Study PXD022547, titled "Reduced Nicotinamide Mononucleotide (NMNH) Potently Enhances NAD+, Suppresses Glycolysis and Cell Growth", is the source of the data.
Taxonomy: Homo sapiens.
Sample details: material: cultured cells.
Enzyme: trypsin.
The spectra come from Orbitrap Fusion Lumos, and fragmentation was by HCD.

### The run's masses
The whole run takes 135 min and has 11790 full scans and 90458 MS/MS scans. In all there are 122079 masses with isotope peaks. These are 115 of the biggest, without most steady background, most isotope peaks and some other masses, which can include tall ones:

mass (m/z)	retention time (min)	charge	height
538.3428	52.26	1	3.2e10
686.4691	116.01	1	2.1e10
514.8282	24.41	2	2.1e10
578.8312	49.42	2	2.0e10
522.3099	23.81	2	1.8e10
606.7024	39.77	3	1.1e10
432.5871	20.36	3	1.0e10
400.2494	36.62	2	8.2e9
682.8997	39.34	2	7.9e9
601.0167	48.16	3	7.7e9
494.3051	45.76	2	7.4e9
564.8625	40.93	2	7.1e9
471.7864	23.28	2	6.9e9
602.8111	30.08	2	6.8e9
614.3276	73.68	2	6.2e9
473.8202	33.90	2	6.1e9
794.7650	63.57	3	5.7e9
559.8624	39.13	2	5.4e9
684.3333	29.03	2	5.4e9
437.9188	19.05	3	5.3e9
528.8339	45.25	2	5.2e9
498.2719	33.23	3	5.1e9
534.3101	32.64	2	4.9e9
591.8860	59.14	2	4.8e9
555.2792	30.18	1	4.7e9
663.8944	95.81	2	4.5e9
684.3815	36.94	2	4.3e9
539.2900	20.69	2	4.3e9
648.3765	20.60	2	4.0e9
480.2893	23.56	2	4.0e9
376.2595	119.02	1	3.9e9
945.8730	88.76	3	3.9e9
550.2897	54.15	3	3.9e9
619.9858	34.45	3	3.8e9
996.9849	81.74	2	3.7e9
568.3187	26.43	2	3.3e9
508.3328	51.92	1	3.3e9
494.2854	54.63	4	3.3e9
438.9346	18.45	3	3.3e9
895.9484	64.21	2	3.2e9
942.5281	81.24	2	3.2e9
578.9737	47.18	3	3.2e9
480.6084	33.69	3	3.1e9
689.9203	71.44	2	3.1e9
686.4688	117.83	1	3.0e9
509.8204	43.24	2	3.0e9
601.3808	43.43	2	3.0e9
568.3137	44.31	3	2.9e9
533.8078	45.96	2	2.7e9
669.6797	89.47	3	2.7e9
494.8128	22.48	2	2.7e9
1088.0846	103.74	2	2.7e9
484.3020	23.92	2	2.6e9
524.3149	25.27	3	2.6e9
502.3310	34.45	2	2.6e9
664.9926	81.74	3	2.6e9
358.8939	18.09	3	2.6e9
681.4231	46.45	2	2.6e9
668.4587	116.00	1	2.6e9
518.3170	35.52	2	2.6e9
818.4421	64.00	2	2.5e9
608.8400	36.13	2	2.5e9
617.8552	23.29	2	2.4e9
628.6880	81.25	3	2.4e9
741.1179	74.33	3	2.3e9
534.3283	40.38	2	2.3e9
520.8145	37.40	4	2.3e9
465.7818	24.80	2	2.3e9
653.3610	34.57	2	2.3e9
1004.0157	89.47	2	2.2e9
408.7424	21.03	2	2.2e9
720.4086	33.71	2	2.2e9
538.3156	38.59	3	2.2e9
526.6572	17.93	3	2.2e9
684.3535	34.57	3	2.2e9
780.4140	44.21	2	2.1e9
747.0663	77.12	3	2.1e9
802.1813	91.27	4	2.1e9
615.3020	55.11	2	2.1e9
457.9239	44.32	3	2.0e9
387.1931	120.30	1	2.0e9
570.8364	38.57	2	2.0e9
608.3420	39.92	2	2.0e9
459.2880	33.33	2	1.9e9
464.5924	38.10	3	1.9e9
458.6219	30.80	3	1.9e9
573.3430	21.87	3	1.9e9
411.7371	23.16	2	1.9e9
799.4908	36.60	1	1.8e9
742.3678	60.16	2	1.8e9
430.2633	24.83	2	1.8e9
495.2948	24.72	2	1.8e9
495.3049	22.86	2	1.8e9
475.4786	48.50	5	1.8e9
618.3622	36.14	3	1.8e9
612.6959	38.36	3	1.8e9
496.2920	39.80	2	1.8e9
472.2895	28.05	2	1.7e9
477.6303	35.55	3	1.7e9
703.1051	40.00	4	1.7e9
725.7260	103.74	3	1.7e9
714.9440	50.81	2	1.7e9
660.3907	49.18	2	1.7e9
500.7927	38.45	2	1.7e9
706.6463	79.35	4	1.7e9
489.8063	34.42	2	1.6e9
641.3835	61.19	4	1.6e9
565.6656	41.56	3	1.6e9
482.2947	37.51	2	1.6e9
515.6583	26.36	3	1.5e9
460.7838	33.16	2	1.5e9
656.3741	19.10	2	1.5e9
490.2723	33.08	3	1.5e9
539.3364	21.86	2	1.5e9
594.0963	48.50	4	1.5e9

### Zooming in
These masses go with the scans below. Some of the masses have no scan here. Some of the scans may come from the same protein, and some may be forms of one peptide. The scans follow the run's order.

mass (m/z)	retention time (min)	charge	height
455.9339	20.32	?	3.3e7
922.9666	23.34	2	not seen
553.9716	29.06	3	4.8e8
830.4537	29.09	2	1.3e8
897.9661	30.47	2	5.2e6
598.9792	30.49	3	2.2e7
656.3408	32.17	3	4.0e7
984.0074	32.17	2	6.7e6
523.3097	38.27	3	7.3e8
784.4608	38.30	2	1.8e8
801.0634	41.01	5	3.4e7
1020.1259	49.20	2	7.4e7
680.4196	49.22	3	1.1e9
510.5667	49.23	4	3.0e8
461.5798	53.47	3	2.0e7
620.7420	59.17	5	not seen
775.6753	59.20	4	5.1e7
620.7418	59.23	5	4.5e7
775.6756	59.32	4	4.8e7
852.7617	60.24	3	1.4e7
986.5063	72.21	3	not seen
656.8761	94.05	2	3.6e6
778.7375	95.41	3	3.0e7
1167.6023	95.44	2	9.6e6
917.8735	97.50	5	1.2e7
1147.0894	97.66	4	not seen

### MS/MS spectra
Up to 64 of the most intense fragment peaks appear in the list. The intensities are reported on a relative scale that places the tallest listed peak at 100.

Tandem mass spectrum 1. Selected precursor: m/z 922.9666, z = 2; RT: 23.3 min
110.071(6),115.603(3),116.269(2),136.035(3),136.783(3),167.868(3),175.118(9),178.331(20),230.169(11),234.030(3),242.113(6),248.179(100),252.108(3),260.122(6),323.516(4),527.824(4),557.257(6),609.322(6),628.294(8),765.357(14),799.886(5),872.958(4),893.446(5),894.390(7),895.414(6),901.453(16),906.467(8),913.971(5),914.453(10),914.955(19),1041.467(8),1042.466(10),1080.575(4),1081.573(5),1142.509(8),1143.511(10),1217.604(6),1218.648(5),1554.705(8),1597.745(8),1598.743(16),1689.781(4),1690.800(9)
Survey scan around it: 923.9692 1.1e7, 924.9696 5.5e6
Sequences that fit: {"(+229.16)-TGTITTFEHAHNMR": "99%"}
Ion assignments: 914.96 [precursor-NH3^2+ M+1]; 765.36 [y6]; 230.17 [whole tag]; 914.45 [precursor-NH3^2+]; 1143.51 [y9 M+1]; 1042.47 [y8 M+1]; 175.12 [y1]; 1142.51 [y9]; 628.29 [y5]; 1041.47 [y8]; 894.39 [y7]; 110.07 [imm(H)]; 609.32 [b9^2+]; 557.26 [y4]; 1081.57 [b8 M+1]; 913.97 [precursor-H2O^2+]; 1080.58 [b8]

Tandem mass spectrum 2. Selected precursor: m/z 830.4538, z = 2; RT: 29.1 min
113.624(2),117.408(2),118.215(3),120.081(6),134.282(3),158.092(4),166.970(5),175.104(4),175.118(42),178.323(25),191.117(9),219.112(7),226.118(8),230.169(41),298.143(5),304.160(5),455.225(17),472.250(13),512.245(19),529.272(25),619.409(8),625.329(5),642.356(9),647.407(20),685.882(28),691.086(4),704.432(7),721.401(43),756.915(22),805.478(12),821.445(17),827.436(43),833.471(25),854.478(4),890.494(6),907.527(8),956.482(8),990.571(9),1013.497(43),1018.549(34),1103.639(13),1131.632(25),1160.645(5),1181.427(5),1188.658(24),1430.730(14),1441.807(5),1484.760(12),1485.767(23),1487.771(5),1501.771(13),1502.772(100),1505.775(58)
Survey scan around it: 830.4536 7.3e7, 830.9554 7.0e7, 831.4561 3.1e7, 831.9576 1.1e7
Sequences that fit: {"FAAK(+229.16)GEGQLGPAER": "99%"}
Ion assignments: 827.44 [y8]; 721.40 [y12^2+]; 1013.50 [y10]; 175.12 [y1]; 230.17 [whole tag]; 1018.55 [b8]; 685.88 [y11^2+]; 1131.63 [b9]; 833.47 [b6]; 529.27 [y5]; 1188.66 [b10]; 756.92 [y13^2+]; 647.41 [b4]; 512.25 [y5-NH3]; 821.45 [precursor-H2O^2+]; 455.23 [y4-NH3]; 1103.64 [a9]; 472.25 [y4]; 805.48 [a6]; 642.36 [y6]; 191.12 [a2]; 226.12 [internal GPA]; 956.48 [y9]; 619.41 [a4]; 704.43 [b5]; 219.11 [b2]; 120.08 [imm(F)]; 890.49 [b7]; 625.33 [y6-NH3]; 304.16 [y2]; 1441.81 [y12]; 158.09 [y1-NH3]

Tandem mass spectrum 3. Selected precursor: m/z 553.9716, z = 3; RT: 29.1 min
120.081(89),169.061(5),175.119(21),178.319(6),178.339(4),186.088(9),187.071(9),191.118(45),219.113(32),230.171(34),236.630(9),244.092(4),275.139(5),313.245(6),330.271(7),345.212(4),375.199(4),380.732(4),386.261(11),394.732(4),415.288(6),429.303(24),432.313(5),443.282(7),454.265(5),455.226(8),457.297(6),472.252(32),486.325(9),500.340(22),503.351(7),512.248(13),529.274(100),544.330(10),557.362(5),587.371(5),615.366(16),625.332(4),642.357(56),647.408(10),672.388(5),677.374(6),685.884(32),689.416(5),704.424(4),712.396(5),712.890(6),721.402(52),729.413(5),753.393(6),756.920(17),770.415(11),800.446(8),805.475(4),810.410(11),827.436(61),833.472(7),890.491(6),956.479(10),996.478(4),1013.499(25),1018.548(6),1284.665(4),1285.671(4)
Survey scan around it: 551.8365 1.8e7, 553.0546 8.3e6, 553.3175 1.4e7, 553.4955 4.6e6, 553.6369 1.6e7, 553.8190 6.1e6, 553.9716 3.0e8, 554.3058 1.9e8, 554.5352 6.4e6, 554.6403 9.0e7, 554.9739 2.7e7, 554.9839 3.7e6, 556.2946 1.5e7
Same neutral mass as scan 2, at another charge and at about the same time. Recurring here: that scan's y5, y6, y8, y9, y10, y11^2+, y12^2+ and y13^2+.
Sequences that fit: {"FAAK(+229.16)GEGQLGPAER": "99%"}
Ion assignments: 529.27 [y5]; 120.08 [imm(F)]; 827.44 [y8]; 642.36 [y6]; 721.40 [y12^2+]; 191.12 [a2]; 230.17 [whole tag]; 685.88 [y11^2+]; 472.25 [y4]; 219.11 [b2]; 1013.50 [y10]; 429.30 [internal AK(+229.16)]; 500.34 [internal AAK(+229.16)]; 175.12 [y1]; 756.92 [y13^2+]; 615.37 [internal AK(+229.16)GE]; 512.25 [y5-NH3]; 770.42 [y7]; 810.41 [y8-NH3]; 647.41 [b4]; 544.33 [internal K(+229.16)GE]; 956.48 [y9]; 186.09 [internal GQ]; 486.33 [internal AK(+229.16)G]; 187.07 [internal GE]; 236.63 [y4^2+]; 455.23 [y4-NH3]; 833.47 [b6]; 677.37 [y11-NH3^2+]; 890.49 [b7]; 753.39 [y7-NH3]; 1018.55 [b8]; 415.29 [internal K(+229.16)G]; 712.89 [y12-NH3^2+]; 557.36 [internal AAK(+229.16)G]; 712.40 [y12-H2O^2+]; 169.06 [internal GE-H2O]; 805.48 [a6]; 244.09 [internal GEG]; 704.42 [b5]; 375.20 [y3]; 625.33 [y6-NH3]; 996.48 [y10-NH3]

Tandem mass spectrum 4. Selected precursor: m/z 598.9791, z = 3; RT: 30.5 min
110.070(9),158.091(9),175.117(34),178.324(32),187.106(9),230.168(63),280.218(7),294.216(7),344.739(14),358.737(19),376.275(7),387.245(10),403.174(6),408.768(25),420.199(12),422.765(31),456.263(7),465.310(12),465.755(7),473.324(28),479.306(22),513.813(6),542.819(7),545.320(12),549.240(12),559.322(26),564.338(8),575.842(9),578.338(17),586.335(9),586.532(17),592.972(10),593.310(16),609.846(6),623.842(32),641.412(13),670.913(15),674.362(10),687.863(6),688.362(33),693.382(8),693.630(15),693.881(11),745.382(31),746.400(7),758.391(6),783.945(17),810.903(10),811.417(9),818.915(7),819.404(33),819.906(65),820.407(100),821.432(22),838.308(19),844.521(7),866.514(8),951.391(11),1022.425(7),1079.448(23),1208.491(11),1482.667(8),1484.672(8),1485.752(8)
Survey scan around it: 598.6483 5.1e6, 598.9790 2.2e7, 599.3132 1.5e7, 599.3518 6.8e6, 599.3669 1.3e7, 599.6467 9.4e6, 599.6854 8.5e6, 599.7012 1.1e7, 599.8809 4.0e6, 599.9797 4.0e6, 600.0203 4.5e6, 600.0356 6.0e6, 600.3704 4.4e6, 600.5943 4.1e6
Sequences that fit: {"(+229.16)-K(+229.16)EGALC(+57.02)EENMR": "99%"}
Ion assignments: 230.17 [whole tag]; 175.12 [y1]; 688.36 [b8^2+]; 623.84 [b7^2+]; 745.38 [b9^2+]; 422.77 [b4^2+]; 559.32 [b6^2+]; 1079.45 [y9]; 479.31 [b5^2+]; 838.31 [y6]; 358.74 [b2^2+]; 593.31 [precursor-H2O^3+ M+1]; 420.20 [y3]; 549.24 [y4]; 951.39 [y7]; 1208.49 [y10]; 810.90 [b10^2+]; 592.97 [precursor-H2O^3+]; 387.25 [b3^2+]; 158.09 [y1-NH3]; 294.22 [b1^2+]; 1022.43 [y8]; 844.52 [b4]; 403.17 [y3-NH3]

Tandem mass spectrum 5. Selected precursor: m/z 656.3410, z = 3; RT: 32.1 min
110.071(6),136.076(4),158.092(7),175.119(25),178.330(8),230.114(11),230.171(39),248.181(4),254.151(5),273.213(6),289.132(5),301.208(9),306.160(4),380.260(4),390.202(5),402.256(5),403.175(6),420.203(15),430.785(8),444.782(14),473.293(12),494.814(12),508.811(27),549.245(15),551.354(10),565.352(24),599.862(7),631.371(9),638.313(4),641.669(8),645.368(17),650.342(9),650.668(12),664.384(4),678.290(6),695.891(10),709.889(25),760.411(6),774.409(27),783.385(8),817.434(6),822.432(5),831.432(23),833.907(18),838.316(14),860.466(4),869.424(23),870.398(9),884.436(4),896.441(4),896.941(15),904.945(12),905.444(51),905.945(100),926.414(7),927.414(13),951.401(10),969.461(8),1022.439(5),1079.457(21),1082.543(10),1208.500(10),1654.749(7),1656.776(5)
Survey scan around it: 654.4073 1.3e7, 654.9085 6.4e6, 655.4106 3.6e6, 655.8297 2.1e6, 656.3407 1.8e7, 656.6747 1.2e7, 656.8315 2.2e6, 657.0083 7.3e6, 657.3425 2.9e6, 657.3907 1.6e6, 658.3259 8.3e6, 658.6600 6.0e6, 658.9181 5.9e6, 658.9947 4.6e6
Compared with scan 4, the neutral mass is about 172.09 Da heavier. The peaks in common include that scan's y1, y3, y4, y6, y7, y8, y9 and y10. Moved by the same mass, divided by the ion's charge: that scan's b1^2+ to 380.26 (b3^2+ here), b2^2+ to 444.78 (b4^2+ here), b3^2+ to 473.29 (b5^2+ here), b4^2+ to 508.81 (b6^2+ here), b5^2+ to 565.35 (b7^2+ here).
Sequences that fit: {"(+229.16)-ATK(+229.16)EGALC(+57.02)EENMR": "99%"}
Ion assignments: 230.17 [whole tag]; 774.41 [b10^2+]; 508.81 [b6^2+]; 175.12 [y1]; 709.89 [b9^2+]; 565.35 [b7^2+]; 831.43 [b11^2+]; 1079.46 [y9]; 833.91 [y12^2+]; 645.37 [b8^2+]; 420.20 [y3]; 549.25 [y4]; 838.32 [y6]; 444.78 [b4^2+]; 473.29 [b5^2+]; 650.67 [precursor-NH3^3+]; 951.40 [y7]; 1208.50 [y10]; 301.21 [b1]; 650.34 [precursor-H2O^3+]; 783.39 [y11^2+]; 158.09 [y1-NH3]; 403.18 [y3-NH3]; 273.21 [a1]; 678.29 [y5]; 1022.44 [y8]; 289.13 [y2-NH3]; 822.43 [b11-H2O^2+]; 402.26 [b2]; 380.26 [b3^2+]; 306.16 [y2]

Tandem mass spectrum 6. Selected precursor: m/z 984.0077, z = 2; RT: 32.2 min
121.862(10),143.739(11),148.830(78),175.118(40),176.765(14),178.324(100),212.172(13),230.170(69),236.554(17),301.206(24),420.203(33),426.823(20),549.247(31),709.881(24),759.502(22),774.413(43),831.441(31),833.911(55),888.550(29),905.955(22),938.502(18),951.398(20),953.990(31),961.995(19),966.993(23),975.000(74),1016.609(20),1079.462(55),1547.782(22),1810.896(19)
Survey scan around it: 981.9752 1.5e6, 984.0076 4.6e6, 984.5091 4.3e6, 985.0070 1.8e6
The same neutral mass as scan 5, in a different charge state and at about the same time. The peaks in common include that scan's b10^2+, b11^2+, y1, y3, y4, y7, y9 and y12^2+.
Sequences that fit: {"(+229.16)-ATK(+229.16)EGALC(+57.02)EENMR": "99%"}
Ion assignments: 975.00 [precursor-H2O^2+]; 230.17 [whole tag]; 1079.46 [y9]; 833.91 [y12^2+]; 774.41 [b10^2+]; 175.12 [y1]; 420.20 [y3]; 831.44 [b11^2+]; 549.25 [y4]; 888.55 [b4]; 301.21 [b1]; 709.88 [b9^2+]; 1547.78 [y11-H2O]; 759.50 [b3]; 951.40 [y7]; 1016.61 [b6]

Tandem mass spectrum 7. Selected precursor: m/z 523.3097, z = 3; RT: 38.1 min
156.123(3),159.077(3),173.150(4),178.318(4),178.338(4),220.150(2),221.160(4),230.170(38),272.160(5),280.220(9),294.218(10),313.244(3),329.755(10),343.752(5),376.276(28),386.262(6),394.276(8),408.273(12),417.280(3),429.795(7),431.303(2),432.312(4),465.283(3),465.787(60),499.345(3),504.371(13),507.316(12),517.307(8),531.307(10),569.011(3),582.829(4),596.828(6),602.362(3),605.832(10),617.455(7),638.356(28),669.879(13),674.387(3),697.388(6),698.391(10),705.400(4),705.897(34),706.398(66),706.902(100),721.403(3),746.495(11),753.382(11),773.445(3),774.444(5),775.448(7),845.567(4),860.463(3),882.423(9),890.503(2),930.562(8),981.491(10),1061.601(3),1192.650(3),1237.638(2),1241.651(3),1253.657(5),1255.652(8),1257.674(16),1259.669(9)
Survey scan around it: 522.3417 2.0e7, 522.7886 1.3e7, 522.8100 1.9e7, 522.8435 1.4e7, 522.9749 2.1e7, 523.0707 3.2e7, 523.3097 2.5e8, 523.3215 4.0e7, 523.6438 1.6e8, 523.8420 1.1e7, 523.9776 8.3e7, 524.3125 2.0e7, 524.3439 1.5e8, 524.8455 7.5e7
Sequences that fit: {"(+229.16)-K(+229.16)VEDMMK(+229.16)": "99%"}
Ion assignments: 465.79 [b4^2+]; 230.17 [whole tag]; 376.28 [y1]; 638.36 [y3]; 408.27 [b3^2+]; 507.32 [y2]; 753.38 [y4]; 981.49 [y6]; 294.22 [b1^2+]; 531.31 [b5^2+]; 882.42 [y5]; 517.31 [precursor-H2O^3+]; 930.56 [b4]; 596.83 [b6^2+]; 343.75 [b2^2+]; 1061.60 [b5]; 1192.65 [b6]

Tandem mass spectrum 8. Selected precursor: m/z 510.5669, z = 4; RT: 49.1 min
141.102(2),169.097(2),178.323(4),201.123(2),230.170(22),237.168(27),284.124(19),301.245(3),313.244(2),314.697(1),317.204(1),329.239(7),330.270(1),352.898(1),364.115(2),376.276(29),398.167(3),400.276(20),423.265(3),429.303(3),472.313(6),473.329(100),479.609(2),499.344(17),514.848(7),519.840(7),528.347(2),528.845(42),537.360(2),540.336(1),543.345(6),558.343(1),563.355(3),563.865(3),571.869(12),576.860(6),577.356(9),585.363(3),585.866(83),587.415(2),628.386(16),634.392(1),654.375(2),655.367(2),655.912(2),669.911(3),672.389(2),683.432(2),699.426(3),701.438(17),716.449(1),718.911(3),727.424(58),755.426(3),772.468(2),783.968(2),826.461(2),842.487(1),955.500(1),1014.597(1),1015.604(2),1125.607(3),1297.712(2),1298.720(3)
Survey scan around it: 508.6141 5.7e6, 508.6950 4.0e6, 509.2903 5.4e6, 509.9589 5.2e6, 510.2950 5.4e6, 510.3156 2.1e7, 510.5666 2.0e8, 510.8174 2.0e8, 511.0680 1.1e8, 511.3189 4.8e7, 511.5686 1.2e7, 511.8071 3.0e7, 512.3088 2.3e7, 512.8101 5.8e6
Sequences that fit: {"(+229.16)-VAVEAK(+229.16)NPADLPK(+229.16)": "99%"}
Ion assignments: 473.33 [y2]; 585.87 [b7^2+]; 727.42 [b10^2+]; 528.85 [b6^2+]; 376.28 [y1]; 237.17 [y2^2+]; 230.17 [whole tag]; 400.28 [b2]; 284.12 [internal PAD]; 499.34 [b3]; 701.44 [y4]; 628.39 [b4]; 577.36 [b7-NH3^2+]; 519.84 [b6-H2O^2+]; 329.24 [b1]; 576.86 [b7-H2O^2+]; 543.35 [internal AK(+229.16)N]; 669.91 [b9^2+]; 718.91 [b10-NH3^2+]; 699.43 [b5]; 429.30 [internal AK(+229.16)]; 301.25 [a1]; 398.17 [internal NPAD]; 672.39 [internal EAK(+229.16)N]; 141.10 [internal PA-CO]; 683.43 [y4-H2O]; 783.97 [b11^2+]; 169.10 [internal PA]; 558.34 [internal EAK(+229.16)]; 540.34 [internal EAK(+229.16)-H2O]; 634.39 [b8^2+]

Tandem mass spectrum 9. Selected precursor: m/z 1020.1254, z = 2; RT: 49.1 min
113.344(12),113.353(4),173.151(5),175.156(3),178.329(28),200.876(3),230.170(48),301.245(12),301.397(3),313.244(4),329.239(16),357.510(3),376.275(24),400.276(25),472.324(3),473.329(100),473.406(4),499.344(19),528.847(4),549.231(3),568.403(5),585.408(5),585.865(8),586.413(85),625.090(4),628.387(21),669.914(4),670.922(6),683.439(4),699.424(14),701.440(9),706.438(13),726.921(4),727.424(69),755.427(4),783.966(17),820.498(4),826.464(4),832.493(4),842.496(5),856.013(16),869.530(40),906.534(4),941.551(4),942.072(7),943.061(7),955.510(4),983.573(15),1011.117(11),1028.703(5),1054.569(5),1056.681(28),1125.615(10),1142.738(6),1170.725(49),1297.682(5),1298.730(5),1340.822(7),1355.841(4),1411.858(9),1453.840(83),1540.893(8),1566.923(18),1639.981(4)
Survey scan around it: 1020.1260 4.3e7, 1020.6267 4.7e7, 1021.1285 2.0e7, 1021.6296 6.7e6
Same neutral mass as scan 8, at another charge and at about the same time. Shared peaks include that scan's b6^2+, b7^2+, b9^2+, b10^2+, b11^2+, y1, y2 and y4.
Sequences that fit: {"(+229.16)-VAVEAK(+229.16)NPADLPK(+229.16)": "99%"}
Ion assignments: 473.33 [y2]; 586.41 [y3]; 1453.84 [b10]; 727.42 [b10^2+]; 1170.73 [b7]; 230.17 [whole tag]; 869.53 [y6]; 1056.68 [b6]; 400.28 [b2]; 376.28 [y1]; 628.39 [b4]; 499.34 [b3]; 1566.92 [b11]; 783.97 [b11^2+]; 856.01 [y12^2+]; 329.24 [b1]; 983.57 [y7]; 699.42 [b5]; 706.44 [y9^2+]; 301.25 [a1]; 1011.12 [precursor-H2O^2+]; 701.44 [y4]; 1411.86 [y9]; 585.87 [b7^2+]; 1340.82 [y8]; 670.92 [y8^2+]; 568.40 [y3-H2O]; 669.91 [b9^2+]; 528.85 [b6^2+]; 1639.98 [y11]; 832.49 [b12^2+]; 820.50 [y11^2+]

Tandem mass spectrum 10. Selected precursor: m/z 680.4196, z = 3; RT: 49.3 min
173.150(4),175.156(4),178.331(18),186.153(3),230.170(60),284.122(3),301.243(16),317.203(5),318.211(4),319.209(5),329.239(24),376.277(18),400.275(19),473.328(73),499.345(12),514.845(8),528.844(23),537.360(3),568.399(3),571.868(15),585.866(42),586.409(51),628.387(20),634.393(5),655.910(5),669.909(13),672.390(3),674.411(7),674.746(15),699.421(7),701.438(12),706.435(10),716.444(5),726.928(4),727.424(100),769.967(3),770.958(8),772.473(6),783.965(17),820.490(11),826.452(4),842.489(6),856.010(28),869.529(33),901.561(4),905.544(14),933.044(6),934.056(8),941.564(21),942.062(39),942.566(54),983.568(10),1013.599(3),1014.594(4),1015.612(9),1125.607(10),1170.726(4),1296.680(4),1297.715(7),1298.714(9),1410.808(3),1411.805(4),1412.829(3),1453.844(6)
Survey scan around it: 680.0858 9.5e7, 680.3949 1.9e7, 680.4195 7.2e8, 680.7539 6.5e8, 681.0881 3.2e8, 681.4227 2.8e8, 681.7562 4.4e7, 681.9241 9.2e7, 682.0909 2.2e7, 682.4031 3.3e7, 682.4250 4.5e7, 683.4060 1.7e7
Same neutral mass as scan 9, at another charge and at about the same time. Shared peaks include that scan's y2, y3, y4, y6, y7, y9^2+, y11^2+ and y12^2+.
Sequences that fit: {"(+229.16)-VAVEAK(+229.16)NPADLPK(+229.16)": "99%"}
Ion assignments: 727.42 [b10^2+]; 473.33 [y2]; 230.17 [whole tag]; 586.41 [y3]; 585.87 [b7^2+]; 869.53 [y6]; 856.01 [y12^2+]; 329.24 [b1]; 528.84 [b6^2+]; 628.39 [b4]; 400.28 [b2]; 376.28 [y1]; 783.97 [b11^2+]; 301.24 [a1]; 674.75 [precursor-NH3^3+]; 669.91 [b9^2+]; 499.35 [b3]; 701.44 [y4]; 820.49 [y11^2+]; 706.44 [y9^2+]; 983.57 [y7]; 770.96 [y10^2+]; 699.42 [b5]; 674.41 [precursor-H2O^3+]; 1453.84 [b10]; 772.47 [y5]; 634.39 [b8^2+]; 1170.73 [b7]; 672.39 [internal EAK(+229.16)N]; 284.12 [internal PAD]; 568.40 [y3-H2O]

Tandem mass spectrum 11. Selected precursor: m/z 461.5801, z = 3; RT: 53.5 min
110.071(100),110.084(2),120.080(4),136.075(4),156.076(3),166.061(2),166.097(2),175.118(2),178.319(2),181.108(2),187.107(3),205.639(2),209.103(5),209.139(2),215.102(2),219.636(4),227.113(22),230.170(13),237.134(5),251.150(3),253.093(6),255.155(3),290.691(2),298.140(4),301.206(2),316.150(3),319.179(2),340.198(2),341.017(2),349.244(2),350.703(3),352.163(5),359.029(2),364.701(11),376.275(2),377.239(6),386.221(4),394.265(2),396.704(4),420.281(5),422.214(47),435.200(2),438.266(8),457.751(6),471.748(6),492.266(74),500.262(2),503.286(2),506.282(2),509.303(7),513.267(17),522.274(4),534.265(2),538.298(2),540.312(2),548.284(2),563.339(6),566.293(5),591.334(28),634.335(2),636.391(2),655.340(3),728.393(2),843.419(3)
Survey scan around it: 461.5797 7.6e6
Sequences that fit: {"(+229.16)-FDVHDVTLHA": "99%"}
Ion assignments: 110.07 [imm(H)]; 492.27 [b2]; 422.21 [b5^2+]; 591.33 [b3]; 227.11 [y2]; 513.27 [b7-H2O^2+]; 230.17 [whole tag]; 364.70 [b4^2+]; 471.75 [b6^2+]; 563.34 [a3]; 253.09 [internal HD]; 377.24 [b1]; 209.10 [y2-H2O]; 237.13 [internal VH]; 352.16 [internal DVH]; 396.70 [y7^2+]; 298.14 [internal DVT-H2O]; 120.08 [imm(F)]; 522.27 [b7^2+]; 316.15 [internal DVT]; 655.34 [y6]; 187.11 [internal DV-CO]; 843.42 [b5]; 251.15 [internal LH]; 340.20 [y3]; 728.39 [b4]; 540.31 [y5]; 349.24 [a1]; 215.10 [internal DV]; 209.14 [internal VH-CO]

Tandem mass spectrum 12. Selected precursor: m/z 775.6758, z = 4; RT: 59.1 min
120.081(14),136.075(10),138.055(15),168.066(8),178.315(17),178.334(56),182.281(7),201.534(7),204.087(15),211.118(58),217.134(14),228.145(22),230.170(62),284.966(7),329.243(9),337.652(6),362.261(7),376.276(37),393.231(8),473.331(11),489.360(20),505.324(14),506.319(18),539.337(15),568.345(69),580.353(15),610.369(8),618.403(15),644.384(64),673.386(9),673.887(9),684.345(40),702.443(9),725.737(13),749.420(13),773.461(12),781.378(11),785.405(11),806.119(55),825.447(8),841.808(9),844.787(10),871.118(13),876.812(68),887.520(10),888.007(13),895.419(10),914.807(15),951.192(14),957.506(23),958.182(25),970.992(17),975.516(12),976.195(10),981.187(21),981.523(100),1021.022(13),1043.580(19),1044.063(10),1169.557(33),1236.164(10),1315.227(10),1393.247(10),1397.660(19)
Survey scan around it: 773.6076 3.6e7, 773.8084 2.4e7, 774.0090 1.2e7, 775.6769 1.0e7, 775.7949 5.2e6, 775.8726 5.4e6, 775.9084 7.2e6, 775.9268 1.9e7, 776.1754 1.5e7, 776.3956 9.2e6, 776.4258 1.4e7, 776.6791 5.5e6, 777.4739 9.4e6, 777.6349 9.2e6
Sequences that fit: {"ARPFPDGLAEDIDK(+229.16)GEVSARQELK(+229.16)": "99%"}
Ion assignments: 568.35 [y11^3+]; 876.81 [y20^3+]; 644.38 [y13^3+]; 230.17 [whole tag]; 211.12 [b2-NH3]; 806.12 [y18^3+]; 684.35 [b6]; 376.28 [y1]; 1169.56 [b11]; 958.18 [y22^3+]; 228.15 [b2]; 489.36 [y2]; 1397.66 [b13]; 970.99 [b16^2+]; 580.35 [y8^2+]; 618.40 [y3]; 120.08 [imm(F)]; 725.74 [y15^3+]; 871.12 [b22^3+]; 749.42 [y16^3+]; 785.41 [b20^3+]; 673.89 [y10^2+ M+1]; 673.39 [y10^2+]

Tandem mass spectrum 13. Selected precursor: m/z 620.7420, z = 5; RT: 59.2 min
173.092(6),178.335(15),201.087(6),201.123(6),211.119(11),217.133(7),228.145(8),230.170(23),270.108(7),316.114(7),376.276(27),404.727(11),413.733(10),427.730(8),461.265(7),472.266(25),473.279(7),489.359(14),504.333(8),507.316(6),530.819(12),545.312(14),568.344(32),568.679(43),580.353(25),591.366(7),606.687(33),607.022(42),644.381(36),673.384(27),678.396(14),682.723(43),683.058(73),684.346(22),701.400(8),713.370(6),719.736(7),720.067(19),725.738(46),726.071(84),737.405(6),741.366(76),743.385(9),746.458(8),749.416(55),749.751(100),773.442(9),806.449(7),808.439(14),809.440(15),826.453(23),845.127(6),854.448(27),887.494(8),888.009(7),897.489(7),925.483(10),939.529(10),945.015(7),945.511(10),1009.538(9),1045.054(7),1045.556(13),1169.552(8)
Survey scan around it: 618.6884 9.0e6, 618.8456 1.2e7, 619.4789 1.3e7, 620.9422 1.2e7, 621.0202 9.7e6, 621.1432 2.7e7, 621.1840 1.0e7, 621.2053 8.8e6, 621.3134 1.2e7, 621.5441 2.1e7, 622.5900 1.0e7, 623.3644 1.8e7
Same neutral mass as scan 12, in a different charge state and at about the same time. Recurring here: that scan's y1, y2, y8^2+, y10^2+, y11^3+, y13^3+, y15^3+ and y16^3+.
Sequences that fit: {"ARPFPDGLAEDIDK(+229.16)GEVSARQELK(+229.16)": "99%"}
Ion assignments: 749.75 [y16^3+ M+1]; 726.07 [y15^3+ M+1]; 741.37 [b7]; 683.06 [y14^3+ M+1]; 749.42 [y16^3+]; 725.74 [y15^3+]; 568.68 [y11^3+ M+1]; 682.72 [y14^3+]; 607.02 [y12^3+ M+1]; 644.38 [y13^3+]; 606.69 [y12^3+]; 568.34 [y11^3+]; 673.38 [y10^2+]; 854.45 [b8]; 376.28 [y1]; 580.35 [y8^2+]; 472.27 [b4]; 230.17 [whole tag]; 826.45 [a8]; 684.35 [b6]; 489.36 [y2]; 530.82 [y7^2+]; 211.12 [b2-NH3]; 925.48 [b9]; 228.15 [b2]; 427.73 [b8^2+]; 701.40 [internal DIDK(+229.16)]; 1169.55 [b11]; 746.46 [y4]; 897.49 [a9]; 270.11 [internal PDG]; 316.11 [internal AED]; 201.09 [internal AE]; 713.37 [a7]; 173.09 [internal AE-CO]

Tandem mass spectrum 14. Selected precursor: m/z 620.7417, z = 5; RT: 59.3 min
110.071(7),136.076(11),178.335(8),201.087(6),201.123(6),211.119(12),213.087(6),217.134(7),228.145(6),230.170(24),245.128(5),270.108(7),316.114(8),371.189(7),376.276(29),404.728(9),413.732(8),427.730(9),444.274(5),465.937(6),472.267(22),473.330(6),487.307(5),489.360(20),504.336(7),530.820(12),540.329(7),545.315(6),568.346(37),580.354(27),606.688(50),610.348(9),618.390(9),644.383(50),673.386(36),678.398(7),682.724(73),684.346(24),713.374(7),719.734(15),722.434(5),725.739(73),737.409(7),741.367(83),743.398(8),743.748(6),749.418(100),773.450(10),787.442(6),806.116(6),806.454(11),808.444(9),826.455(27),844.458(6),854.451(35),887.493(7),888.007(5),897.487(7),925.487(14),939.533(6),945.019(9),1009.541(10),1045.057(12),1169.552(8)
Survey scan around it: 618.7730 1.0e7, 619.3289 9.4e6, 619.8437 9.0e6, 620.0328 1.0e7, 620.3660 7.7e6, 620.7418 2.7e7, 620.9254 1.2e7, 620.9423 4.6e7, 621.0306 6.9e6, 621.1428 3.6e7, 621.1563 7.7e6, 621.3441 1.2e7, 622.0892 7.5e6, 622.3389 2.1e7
Same precursor as scan 13 and at about the same time. Recurring here: scan 13's y8^2+, y10^2+, y11^3+, y12^3+, y13^3+, y14^3+, y15^3+ and y16^3+.
Sequences that fit: {"ARPFPDGLAEDIDK(+229.16)GEVSARQELK(+229.16)": "99%"}
Ion assignments: 749.42 [y16^3+]; 741.37 [b7]; 725.74 [y15^3+]; 682.72 [y14^3+]; 606.69 [y12^3+]; 644.38 [y13^3+]; 568.35 [y11^3+]; 673.39 [y10^2+]; 854.45 [b8]; 376.28 [y1]; 580.35 [y8^2+]; 826.46 [a8]; 684.35 [b6]; 230.17 [whole tag]; 472.27 [b4]; 489.36 [y2]; 925.49 [b9]; 530.82 [y7^2+]; 211.12 [b2-NH3]; 806.45 [y18^3+ M+1]; 427.73 [b8^2+]; 1169.55 [b11]; 316.11 [internal AED]; 217.13 [internal PF-CO]; 371.19 [b7^2+]; 713.37 [a7]; 270.11 [internal PDG]; 201.09 [internal AE]; 844.46 [y19^3+]; 228.15 [b2]; 806.12 [y18^3+]; 213.09 [internal PD]; 487.31 [y6^2+]; 245.13 [internal PF]; 444.27 [a4]

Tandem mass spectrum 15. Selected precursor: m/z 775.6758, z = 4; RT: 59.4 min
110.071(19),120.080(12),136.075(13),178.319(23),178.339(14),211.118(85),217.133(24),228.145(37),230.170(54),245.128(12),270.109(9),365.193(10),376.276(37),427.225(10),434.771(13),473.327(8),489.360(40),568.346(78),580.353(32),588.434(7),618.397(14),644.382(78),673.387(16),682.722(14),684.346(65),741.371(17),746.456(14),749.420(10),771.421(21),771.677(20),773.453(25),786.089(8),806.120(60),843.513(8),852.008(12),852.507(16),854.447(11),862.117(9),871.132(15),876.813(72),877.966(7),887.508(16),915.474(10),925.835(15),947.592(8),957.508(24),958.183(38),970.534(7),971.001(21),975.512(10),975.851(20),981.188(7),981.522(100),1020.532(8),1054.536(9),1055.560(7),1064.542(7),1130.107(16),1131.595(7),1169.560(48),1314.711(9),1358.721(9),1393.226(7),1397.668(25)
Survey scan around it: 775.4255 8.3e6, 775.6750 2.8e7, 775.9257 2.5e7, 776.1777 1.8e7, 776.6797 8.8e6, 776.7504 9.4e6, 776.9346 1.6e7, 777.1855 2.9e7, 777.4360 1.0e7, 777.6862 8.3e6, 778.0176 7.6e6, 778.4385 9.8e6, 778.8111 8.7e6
The same precursor as scan 12 and at about the same time. The peaks in common include scan 12's y8^2+, y10^2+, y11^3+, y13^3+, y16^3+, y18^3+, y20^3+ and y22^3+.
Sequences that fit: {"ARPFPDGLAEDIDK(+229.16)GEVSARQELK(+229.16)": "99%"}
Ion assignments: 211.12 [b2-NH3]; 568.35 [y11^3+]; 644.38 [y13^3+]; 876.81 [y20^3+]; 684.35 [b6]; 806.12 [y18^3+]; 230.17 [whole tag]; 1169.56 [b11]; 489.36 [y2]; 958.18 [y22^3+]; 376.28 [y1]; 228.15 [b2]; 580.35 [y8^2+]; 1397.67 [b13]; 217.13 [internal PF-CO]; 771.42 [precursor-NH3^4+]; 971.00 [b16^2+]; 771.68 [precursor-NH3^4+ M+1]; 741.37 [b7]; 852.51 [y11^2+ M+1]; 673.39 [y10^2+]; 925.84 [y21^3+]; 618.40 [y3]; 682.72 [y14^3+]; 746.46 [y4]; 852.01 [y11^2+]; 245.13 [internal PF]; 120.08 [imm(F)]; 854.45 [b8]; 749.42 [y16^3+]; 1314.71 [y20^2+]; 1054.54 [b10]; 270.11 [internal PDG]; 1020.53 [b17^2+]; 877.97 [b14^2+]

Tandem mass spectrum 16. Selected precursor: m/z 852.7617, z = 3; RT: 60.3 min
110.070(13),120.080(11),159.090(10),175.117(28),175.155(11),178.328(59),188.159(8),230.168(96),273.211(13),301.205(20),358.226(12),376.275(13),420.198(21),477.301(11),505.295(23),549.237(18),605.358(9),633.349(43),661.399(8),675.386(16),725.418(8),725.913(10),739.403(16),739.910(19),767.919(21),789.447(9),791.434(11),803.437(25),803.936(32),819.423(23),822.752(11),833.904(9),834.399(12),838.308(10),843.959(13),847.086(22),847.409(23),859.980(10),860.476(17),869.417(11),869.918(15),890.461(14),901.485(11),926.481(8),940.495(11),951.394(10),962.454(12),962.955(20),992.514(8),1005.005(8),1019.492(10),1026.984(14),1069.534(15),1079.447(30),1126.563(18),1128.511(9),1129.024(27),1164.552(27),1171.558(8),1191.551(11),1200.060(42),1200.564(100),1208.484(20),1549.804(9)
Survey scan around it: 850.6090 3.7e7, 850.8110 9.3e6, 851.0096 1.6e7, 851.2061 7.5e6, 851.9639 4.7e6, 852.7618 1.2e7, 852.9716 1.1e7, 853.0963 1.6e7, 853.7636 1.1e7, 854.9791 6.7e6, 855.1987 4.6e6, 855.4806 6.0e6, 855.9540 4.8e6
Compared with scan 5, this peptide measures about 589.26 Da heavier. Shared peaks include that scan's y1, y3, y4, y6, y7, y9, y10 and y12^2+. Moved by the same mass, divided by the ion's charge: scan 5's b4^2+ to 739.40 (b9^2+ here), b5^2+ to 767.92 (b10^2+ here), b6^2+ to 803.44 (b11^2+ here), b7^2+ to 859.98 (b12^2+ here).
Sequences that fit: {"(+229.16)-AGFQWATK(+229.16)EGALC(+57.02)EENMR": "99%"}
Ion assignments: 230.17 [whole tag]; 633.35 [b4]; 803.94 [b11^2+ M+1]; 1079.45 [y9]; 175.12 [y1]; 803.44 [b11^2+]; 819.42 [b5]; 505.30 [b3]; 847.09 [precursor-NH3^3+]; 420.20 [y3]; 767.92 [b10^2+]; 301.21 [b1]; 1208.48 [y10]; 962.96 [y14^2+ M+1]; 739.91 [b9^2+ M+1]; 549.24 [y4]; 860.48 [b12^2+ M+1]; 739.40 [b9^2+]; 869.92 [y13^2+ M+1]; 890.46 [b6]; 273.21 [a1]; 962.45 [y14^2+]; 358.23 [b2]; 834.40 [y12^2+ M+1]; 120.08 [imm(F)]; 869.42 [y13^2+]; 1191.55 [b17^2+]; 477.30 [a3]; 791.43 [a5]; 951.39 [y7]; 859.98 [b12^2+]; 159.09 [imm(W)]; 838.31 [y6]; 605.36 [a4]; 1128.51 [y17^2+]; 833.90 [y12^2+]

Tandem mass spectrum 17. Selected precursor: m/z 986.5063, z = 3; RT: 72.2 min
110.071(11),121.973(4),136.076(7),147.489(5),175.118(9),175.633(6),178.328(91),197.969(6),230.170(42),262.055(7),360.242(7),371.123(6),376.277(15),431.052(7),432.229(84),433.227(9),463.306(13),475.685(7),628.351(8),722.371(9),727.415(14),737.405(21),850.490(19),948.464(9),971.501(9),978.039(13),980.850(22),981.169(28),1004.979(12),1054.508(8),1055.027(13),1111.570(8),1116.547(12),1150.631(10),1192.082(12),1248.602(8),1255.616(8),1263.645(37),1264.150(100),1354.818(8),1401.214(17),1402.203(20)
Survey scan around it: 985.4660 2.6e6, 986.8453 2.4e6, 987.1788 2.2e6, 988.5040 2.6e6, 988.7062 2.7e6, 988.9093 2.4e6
Sequences that fit: unassigned

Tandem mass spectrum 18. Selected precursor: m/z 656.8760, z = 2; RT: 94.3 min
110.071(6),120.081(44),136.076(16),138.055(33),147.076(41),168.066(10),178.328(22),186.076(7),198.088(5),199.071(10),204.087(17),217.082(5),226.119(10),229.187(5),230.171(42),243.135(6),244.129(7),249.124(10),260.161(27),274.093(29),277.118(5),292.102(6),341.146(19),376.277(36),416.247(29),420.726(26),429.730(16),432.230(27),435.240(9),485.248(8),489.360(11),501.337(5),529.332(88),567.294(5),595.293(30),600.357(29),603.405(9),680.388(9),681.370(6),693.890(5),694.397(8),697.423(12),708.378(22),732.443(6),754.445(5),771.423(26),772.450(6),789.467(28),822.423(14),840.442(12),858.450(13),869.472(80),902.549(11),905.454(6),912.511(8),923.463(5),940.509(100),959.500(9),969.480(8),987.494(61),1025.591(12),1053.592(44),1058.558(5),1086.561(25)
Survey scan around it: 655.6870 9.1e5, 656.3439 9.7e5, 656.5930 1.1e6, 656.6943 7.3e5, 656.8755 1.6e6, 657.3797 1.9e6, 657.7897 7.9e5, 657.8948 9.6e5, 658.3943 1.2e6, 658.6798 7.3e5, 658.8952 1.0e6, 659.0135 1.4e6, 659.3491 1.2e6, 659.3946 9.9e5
Sequences that fit: {"(+229.16)-WLPAGDALLQ": "99%"}
Ion assignments: 940.51 [b7]; 529.33 [b2]; 869.47 [b6]; 1053.59 [b8]; 230.17 [whole tag]; 147.08 [y1]; 416.25 [b1]; 260.16 [y2]; 341.15 [internal PAGD]; 697.42 [b4]; 226.12 [internal PAG]; 912.51 [a7]; 243.14 [y2-NH3]; 501.34 [a2]; 754.45 [b5]

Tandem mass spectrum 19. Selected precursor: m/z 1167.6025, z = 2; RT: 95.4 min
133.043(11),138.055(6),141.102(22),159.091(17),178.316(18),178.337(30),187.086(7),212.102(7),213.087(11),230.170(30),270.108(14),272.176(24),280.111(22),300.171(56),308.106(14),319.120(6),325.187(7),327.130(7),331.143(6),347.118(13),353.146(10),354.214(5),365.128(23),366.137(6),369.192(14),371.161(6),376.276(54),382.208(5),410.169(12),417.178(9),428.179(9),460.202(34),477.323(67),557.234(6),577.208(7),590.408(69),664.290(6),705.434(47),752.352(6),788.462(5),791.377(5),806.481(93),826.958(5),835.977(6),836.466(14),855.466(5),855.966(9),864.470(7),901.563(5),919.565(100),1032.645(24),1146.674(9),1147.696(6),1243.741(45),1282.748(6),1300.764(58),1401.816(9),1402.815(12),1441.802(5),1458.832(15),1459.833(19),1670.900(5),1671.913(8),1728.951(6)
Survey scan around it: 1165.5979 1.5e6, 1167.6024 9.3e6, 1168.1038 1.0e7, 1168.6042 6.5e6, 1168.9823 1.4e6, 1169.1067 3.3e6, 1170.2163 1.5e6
Sequences that fit: {"IWC(+57.02)FGPDGTGPNILTDITK(+229.16)": "99%"}
Ion assignments: 919.57 [y6]; 806.48 [y5]; 590.41 [y3]; 477.32 [y2]; 1300.76 [y10]; 300.17 [b2]; 376.28 [y1]; 705.43 [y4]; 1243.74 [y9]; 460.20 [b3]; 230.17 [whole tag]; 272.18 [a2]; 1032.65 [y7]; 365.13 [internal C(+57.02)FG]; 280.11 [internal C(+57.02)F-CO]; 1459.83 [y12 M+1]; 159.09 [imm(W)]; 1458.83 [y12]; 270.11 [internal GPD]; 308.11 [internal C(+57.02)F]; 347.12 [internal WC(+57.02)]; 1402.82 [y11 M+1]; 213.09 [internal PD]; 133.04 [imm(C(cam))]; 1401.82 [y11]; 428.18 [internal PDGTG]; 417.18 [internal FGPD]; 855.97 [y15-NH3^2+]; 1671.91 [y14 M+1]; 212.10 [internal PN]; 327.13 [internal GPDG]; 864.47 [y15^2+]; 325.19 [internal PNI]; 664.29 [b5]; 319.12 [internal WC(+57.02)-CO]; 1282.75 [y10-H2O]; 382.21 [internal GPNI]; 1441.80 [y12-NH3]; 855.47 [y15-H2O^2+]; 788.46 [y5-H2O]; 1670.90 [y14]; 901.56 [y6-H2O]; 826.96 [y14-H2O^2+]

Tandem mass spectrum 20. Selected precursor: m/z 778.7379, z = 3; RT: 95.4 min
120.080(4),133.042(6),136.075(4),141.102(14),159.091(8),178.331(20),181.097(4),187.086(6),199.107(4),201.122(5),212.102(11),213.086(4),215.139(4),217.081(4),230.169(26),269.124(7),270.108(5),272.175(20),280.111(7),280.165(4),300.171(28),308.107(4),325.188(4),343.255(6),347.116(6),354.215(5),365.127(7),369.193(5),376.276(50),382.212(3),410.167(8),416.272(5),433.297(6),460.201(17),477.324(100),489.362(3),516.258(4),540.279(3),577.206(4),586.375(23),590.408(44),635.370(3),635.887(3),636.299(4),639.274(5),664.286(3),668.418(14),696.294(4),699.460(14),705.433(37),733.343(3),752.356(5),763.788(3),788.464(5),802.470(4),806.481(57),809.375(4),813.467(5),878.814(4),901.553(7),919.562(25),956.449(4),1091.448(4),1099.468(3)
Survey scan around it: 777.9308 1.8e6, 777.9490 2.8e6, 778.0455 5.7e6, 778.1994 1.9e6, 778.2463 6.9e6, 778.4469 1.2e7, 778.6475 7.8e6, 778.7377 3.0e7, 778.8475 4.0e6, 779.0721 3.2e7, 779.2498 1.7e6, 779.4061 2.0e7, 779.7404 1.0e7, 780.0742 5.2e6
The same neutral mass as scan 19, at another charge and at about the same time. Recurring here: scan 19's b3, b5, y1, y2, y3, y4, y5 and y6.
Sequences that fit: {"IWC(+57.02)FGPDGTGPNILTDITK(+229.16)": "99%"}
Ion assignments: 477.32 [y2]; 806.48 [y5]; 376.28 [y1]; 590.41 [y3]; 705.43 [y4]; 300.17 [b2]; 230.17 [whole tag]; 919.56 [y6]; 272.18 [a2]; 460.20 [b3]; 212.10 [internal PN]; 159.09 [imm(W)]; 269.12 [internal GPN]; 280.11 [internal C(+57.02)F-CO]; 365.13 [internal C(+57.02)FG]; 901.55 [y6-H2O]; 133.04 [imm(C(cam))]; 347.12 [internal WC(+57.02)]; 270.11 [internal GPD]; 788.46 [y5-H2O]; 120.08 [imm(F)]; 636.30 [a5]; 308.11 [internal C(+57.02)F]; 325.19 [internal PNI]; 217.08 [internal TD]; 213.09 [internal PD]; 215.14 [internal LT]; 664.29 [b5]

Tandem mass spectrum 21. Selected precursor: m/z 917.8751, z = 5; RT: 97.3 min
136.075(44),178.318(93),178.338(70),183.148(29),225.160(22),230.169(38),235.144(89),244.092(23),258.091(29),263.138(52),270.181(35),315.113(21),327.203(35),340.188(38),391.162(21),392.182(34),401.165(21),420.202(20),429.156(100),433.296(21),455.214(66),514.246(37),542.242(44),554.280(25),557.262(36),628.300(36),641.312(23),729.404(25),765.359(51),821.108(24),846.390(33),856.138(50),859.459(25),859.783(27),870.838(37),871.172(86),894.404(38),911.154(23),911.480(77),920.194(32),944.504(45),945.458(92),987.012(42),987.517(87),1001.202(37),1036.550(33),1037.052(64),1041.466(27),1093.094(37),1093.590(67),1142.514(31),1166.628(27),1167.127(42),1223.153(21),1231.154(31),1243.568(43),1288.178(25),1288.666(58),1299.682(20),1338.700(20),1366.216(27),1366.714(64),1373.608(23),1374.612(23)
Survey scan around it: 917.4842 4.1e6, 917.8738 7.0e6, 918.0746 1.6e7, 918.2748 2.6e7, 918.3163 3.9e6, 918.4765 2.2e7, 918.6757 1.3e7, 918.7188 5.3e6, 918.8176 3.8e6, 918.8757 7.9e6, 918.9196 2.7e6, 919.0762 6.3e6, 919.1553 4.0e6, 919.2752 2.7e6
Against scan 1, the neutral mass is about 2740.42 Da heavier. Shared peaks include that scan's y4, y5, y6, y7, y8 and y9.
Sequences that fit: {"YVEPIEDVPC(+57.02)GNIVGLVGVDQFLVK(+229.16)TGTITTFEHAHNMR": "99%"}
Ion assignments: 429.16 [internal PC(+57.02)GN]; 945.46 [b8]; 235.14 [a2]; 987.52 [y15^2+ M+1]; 1093.59 [y17^2+ M+1]; 455.21 [internal PIED]; 1366.71 [y22^2+ M+1]; 1037.05 [y16^2+ M+1]; 263.14 [b2]; 765.36 [y6]; 542.24 [internal PC(+57.02)GNI]; 136.08 [imm(Y)]; 1243.57 [y10]; 1167.13 [y18^2+ M+1]; 987.01 [y15^2+]; 230.17 [whole tag]; 340.19 [internal EPI]; 894.40 [y7]; 1093.09 [y17^2+]; 628.30 [y5]; 557.26 [y4]; 270.18 [internal IVG]; 327.20 [internal NIV]; 392.18 [b3]; 846.39 [b7]; 1036.55 [y16^2+]; 1142.51 [y9]; 1041.47 [y8]; 1366.22 [y22^2+]; 1166.63 [y18^2+]; 1288.18 [y20^2+]; 554.28 [internal PIEDV]; 1374.61 [b12 M+1]; 1373.61 [b12]; 911.15 [y22^3+]; 641.31 [internal PC(+57.02)GNIV]; 391.16 [internal DQF]; 315.11 [internal PC(+57.02)G]; 420.20 [y3]

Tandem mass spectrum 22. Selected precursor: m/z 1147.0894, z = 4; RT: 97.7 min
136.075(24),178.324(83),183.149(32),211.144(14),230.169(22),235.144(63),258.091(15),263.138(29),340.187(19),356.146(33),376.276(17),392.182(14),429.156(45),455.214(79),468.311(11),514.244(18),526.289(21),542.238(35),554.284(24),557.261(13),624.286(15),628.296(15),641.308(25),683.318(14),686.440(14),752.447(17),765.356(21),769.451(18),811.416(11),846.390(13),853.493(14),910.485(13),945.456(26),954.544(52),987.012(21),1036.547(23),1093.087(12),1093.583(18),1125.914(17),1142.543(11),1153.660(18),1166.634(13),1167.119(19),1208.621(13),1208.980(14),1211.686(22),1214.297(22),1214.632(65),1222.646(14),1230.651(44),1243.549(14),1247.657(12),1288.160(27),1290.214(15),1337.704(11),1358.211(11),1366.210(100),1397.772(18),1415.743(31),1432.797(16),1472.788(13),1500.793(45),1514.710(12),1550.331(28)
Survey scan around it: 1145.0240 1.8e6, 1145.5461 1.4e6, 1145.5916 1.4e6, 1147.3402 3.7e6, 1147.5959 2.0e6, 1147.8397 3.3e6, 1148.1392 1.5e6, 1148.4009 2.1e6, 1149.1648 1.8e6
The same neutral mass as scan 21, in a different charge state and at about the same time. The peaks in common include scan 21's y6, y10, y15^2+, y16^2+, y17^2+, y18^2+, y20^2+ and y22^2+.
Sequences that fit: {"YVEPIEDVPC(+57.02)GNIVGLVGVDQFLVK(+229.16)TGTITTFEHAHNMR": "99%"}
Ion assignments: 1366.21 [y22^2+]; 455.21 [internal PIED]; 1214.63 [y31^3+ M+1]; 235.14 [a2]; 1500.79 [y25^2+]; 429.16 [internal PC(+57.02)GN]; 1230.65 [y19^2+]; 542.24 [internal PC(+57.02)GNI]; 1415.74 [y23^2+]; 263.14 [b2]; 1550.33 [y26^2+]; 1288.16 [y20^2+]; 945.46 [b8]; 641.31 [internal PC(+57.02)GNIV]; 136.08 [imm(Y)]; 554.28 [internal PIEDV]; 1036.55 [y16^2+]; 230.17 [whole tag]; 1214.30 [y31^3+]; 765.36 [y6]; 987.01 [y15^2+]; 340.19 [internal EPI]; 1093.58 [y17^2+ M+1]; 628.30 [y5]; 1243.55 [y10]; 392.18 [b3]; 557.26 [y4]; 1166.63 [y18^2+]; 846.39 [b7]; 1093.09 [y17^2+]; 1514.71 [y13]; 1337.70 [y21^2+]

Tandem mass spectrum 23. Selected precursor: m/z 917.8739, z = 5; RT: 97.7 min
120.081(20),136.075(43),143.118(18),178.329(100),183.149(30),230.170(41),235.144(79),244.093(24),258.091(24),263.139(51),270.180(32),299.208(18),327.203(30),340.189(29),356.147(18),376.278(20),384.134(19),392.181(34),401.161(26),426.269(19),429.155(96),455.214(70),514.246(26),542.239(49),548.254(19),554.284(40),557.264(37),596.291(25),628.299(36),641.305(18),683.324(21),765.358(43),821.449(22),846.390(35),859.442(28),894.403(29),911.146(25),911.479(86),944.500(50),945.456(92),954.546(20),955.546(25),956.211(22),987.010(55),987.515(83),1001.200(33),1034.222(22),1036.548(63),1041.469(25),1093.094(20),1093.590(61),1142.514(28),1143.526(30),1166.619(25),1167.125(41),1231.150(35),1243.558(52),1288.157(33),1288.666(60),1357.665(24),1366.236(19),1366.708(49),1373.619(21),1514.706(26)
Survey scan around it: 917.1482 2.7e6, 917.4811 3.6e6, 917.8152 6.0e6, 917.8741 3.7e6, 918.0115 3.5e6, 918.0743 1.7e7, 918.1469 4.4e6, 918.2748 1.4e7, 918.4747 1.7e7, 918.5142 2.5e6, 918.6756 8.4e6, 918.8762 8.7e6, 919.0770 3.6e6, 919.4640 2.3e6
The same neutral mass as scan 22, in a different charge state and at about the same time. Shared peaks include that scan's y6, y10, y13, y15^2+, y16^2+, y17^2+, y18^2+ and y20^2+.
Sequences that fit: {"YVEPIEDVPC(+57.02)GNIVGLVGVDQFLVK(+229.16)TGTITTFEHAHNMR": "99%"}
Ion assignments: 429.16 [internal PC(+57.02)GN]; 945.46 [b8]; 987.52 [y15^2+ M+1]; 235.14 [a2]; 455.21 [internal PIED]; 1036.55 [y16^2+]; 1288.67 [y20^2+ M+1]; 987.01 [y15^2+]; 1243.56 [y10]; 263.14 [b2]; 542.24 [internal PC(+57.02)GNI]; 136.08 [imm(Y)]; 765.36 [y6]; 1167.13 [y18^2+ M+1]; 230.17 [whole tag]; 554.28 [internal PIEDV]; 557.26 [y4]; 628.30 [y5]; 846.39 [b7]; 392.18 [b3]; 1288.16 [y20^2+]; 270.18 [internal IVG]; 327.20 [internal NIV]; 1143.53 [y9 M+1]; 340.19 [internal EPI]; 894.40 [y7]; 1142.51 [y9]; 1514.71 [y13]; 911.15 [y22^3+]; 1166.62 [y18^2+]; 1041.47 [y8]; 1373.62 [b12]; 1093.09 [y17^2+]; 120.08 [imm(F)]; 641.31 [internal PC(+57.02)GNIV]

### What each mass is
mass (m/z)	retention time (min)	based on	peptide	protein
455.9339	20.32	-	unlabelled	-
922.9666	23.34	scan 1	(+229.16)-TGTITTFEHAHNMR	EEF2
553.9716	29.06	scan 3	FAAK(+229.16)GEGQLGPAER	EEF2
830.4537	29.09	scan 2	FAAK(+229.16)GEGQLGPAER	EEF2
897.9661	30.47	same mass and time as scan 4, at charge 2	(+229.16)-K(+229.16)EGALC(+57.02)EENMR	EEF2
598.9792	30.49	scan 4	(+229.16)-K(+229.16)EGALC(+57.02)EENMR	EEF2
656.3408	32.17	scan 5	(+229.16)-ATK(+229.16)EGALC(+57.02)EENMR	EEF2
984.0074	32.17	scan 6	(+229.16)-ATK(+229.16)EGALC(+57.02)EENMR	EEF2
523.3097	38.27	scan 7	(+229.16)-K(+229.16)VEDMMK(+229.16)	EEF2
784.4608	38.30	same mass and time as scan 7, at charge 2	(+229.16)-K(+229.16)VEDMMK(+229.16)	EEF2
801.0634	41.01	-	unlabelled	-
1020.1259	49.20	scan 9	(+229.16)-VAVEAK(+229.16)NPADLPK(+229.16)	EEF2
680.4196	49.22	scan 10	(+229.16)-VAVEAK(+229.16)NPADLPK(+229.16)	EEF2
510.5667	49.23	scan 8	(+229.16)-VAVEAK(+229.16)NPADLPK(+229.16)	EEF2
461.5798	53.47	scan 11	(+229.16)-FDVHDVTLHA	EEF2
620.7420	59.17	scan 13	ARPFPDGLAEDIDK(+229.16)GEVSARQELK(+229.16)	EEF2
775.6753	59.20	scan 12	ARPFPDGLAEDIDK(+229.16)GEVSARQELK(+229.16)	EEF2
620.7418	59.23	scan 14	ARPFPDGLAEDIDK(+229.16)GEVSARQELK(+229.16)	EEF2
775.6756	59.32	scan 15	ARPFPDGLAEDIDK(+229.16)GEVSARQELK(+229.16)	EEF2
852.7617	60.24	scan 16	(+229.16)-AGFQWATK(+229.16)EGALC(+57.02)EENMR	EEF2
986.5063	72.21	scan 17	unlabelled	-
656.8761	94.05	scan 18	(+229.16)-WLPAGDALLQ	EEF2
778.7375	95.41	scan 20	IWC(+57.02)FGPDGTGPNILTDITK(+229.16)	EEF2
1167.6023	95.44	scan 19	IWC(+57.02)FGPDGTGPNILTDITK(+229.16)	EEF2
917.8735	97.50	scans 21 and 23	YVEPIEDVPC(+57.02)GNIVGLVGVDQFLVK(+229.16)TGTITTFEHAHNMR	EEF2
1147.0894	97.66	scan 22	YVEPIEDVPC(+57.02)GNIVGLVGVDQFLVK(+229.16)TGTITTFEHAHNMR	EEF2

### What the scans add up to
- Scans 1, 2, 3, 4, 5, 6, 7, 8, 9, 10, 11, 12, 13, 14, 15, 16, 18, 19, 20, 21, 22 and 23: 12 peptides of Elongation factor 2 (EEF2, P13639). These scans cover residues 236-249, 252-258, 343-352, 457-495, 507-519, 606-629, 649-667, 681-698 and 702-711 of its 858 residues.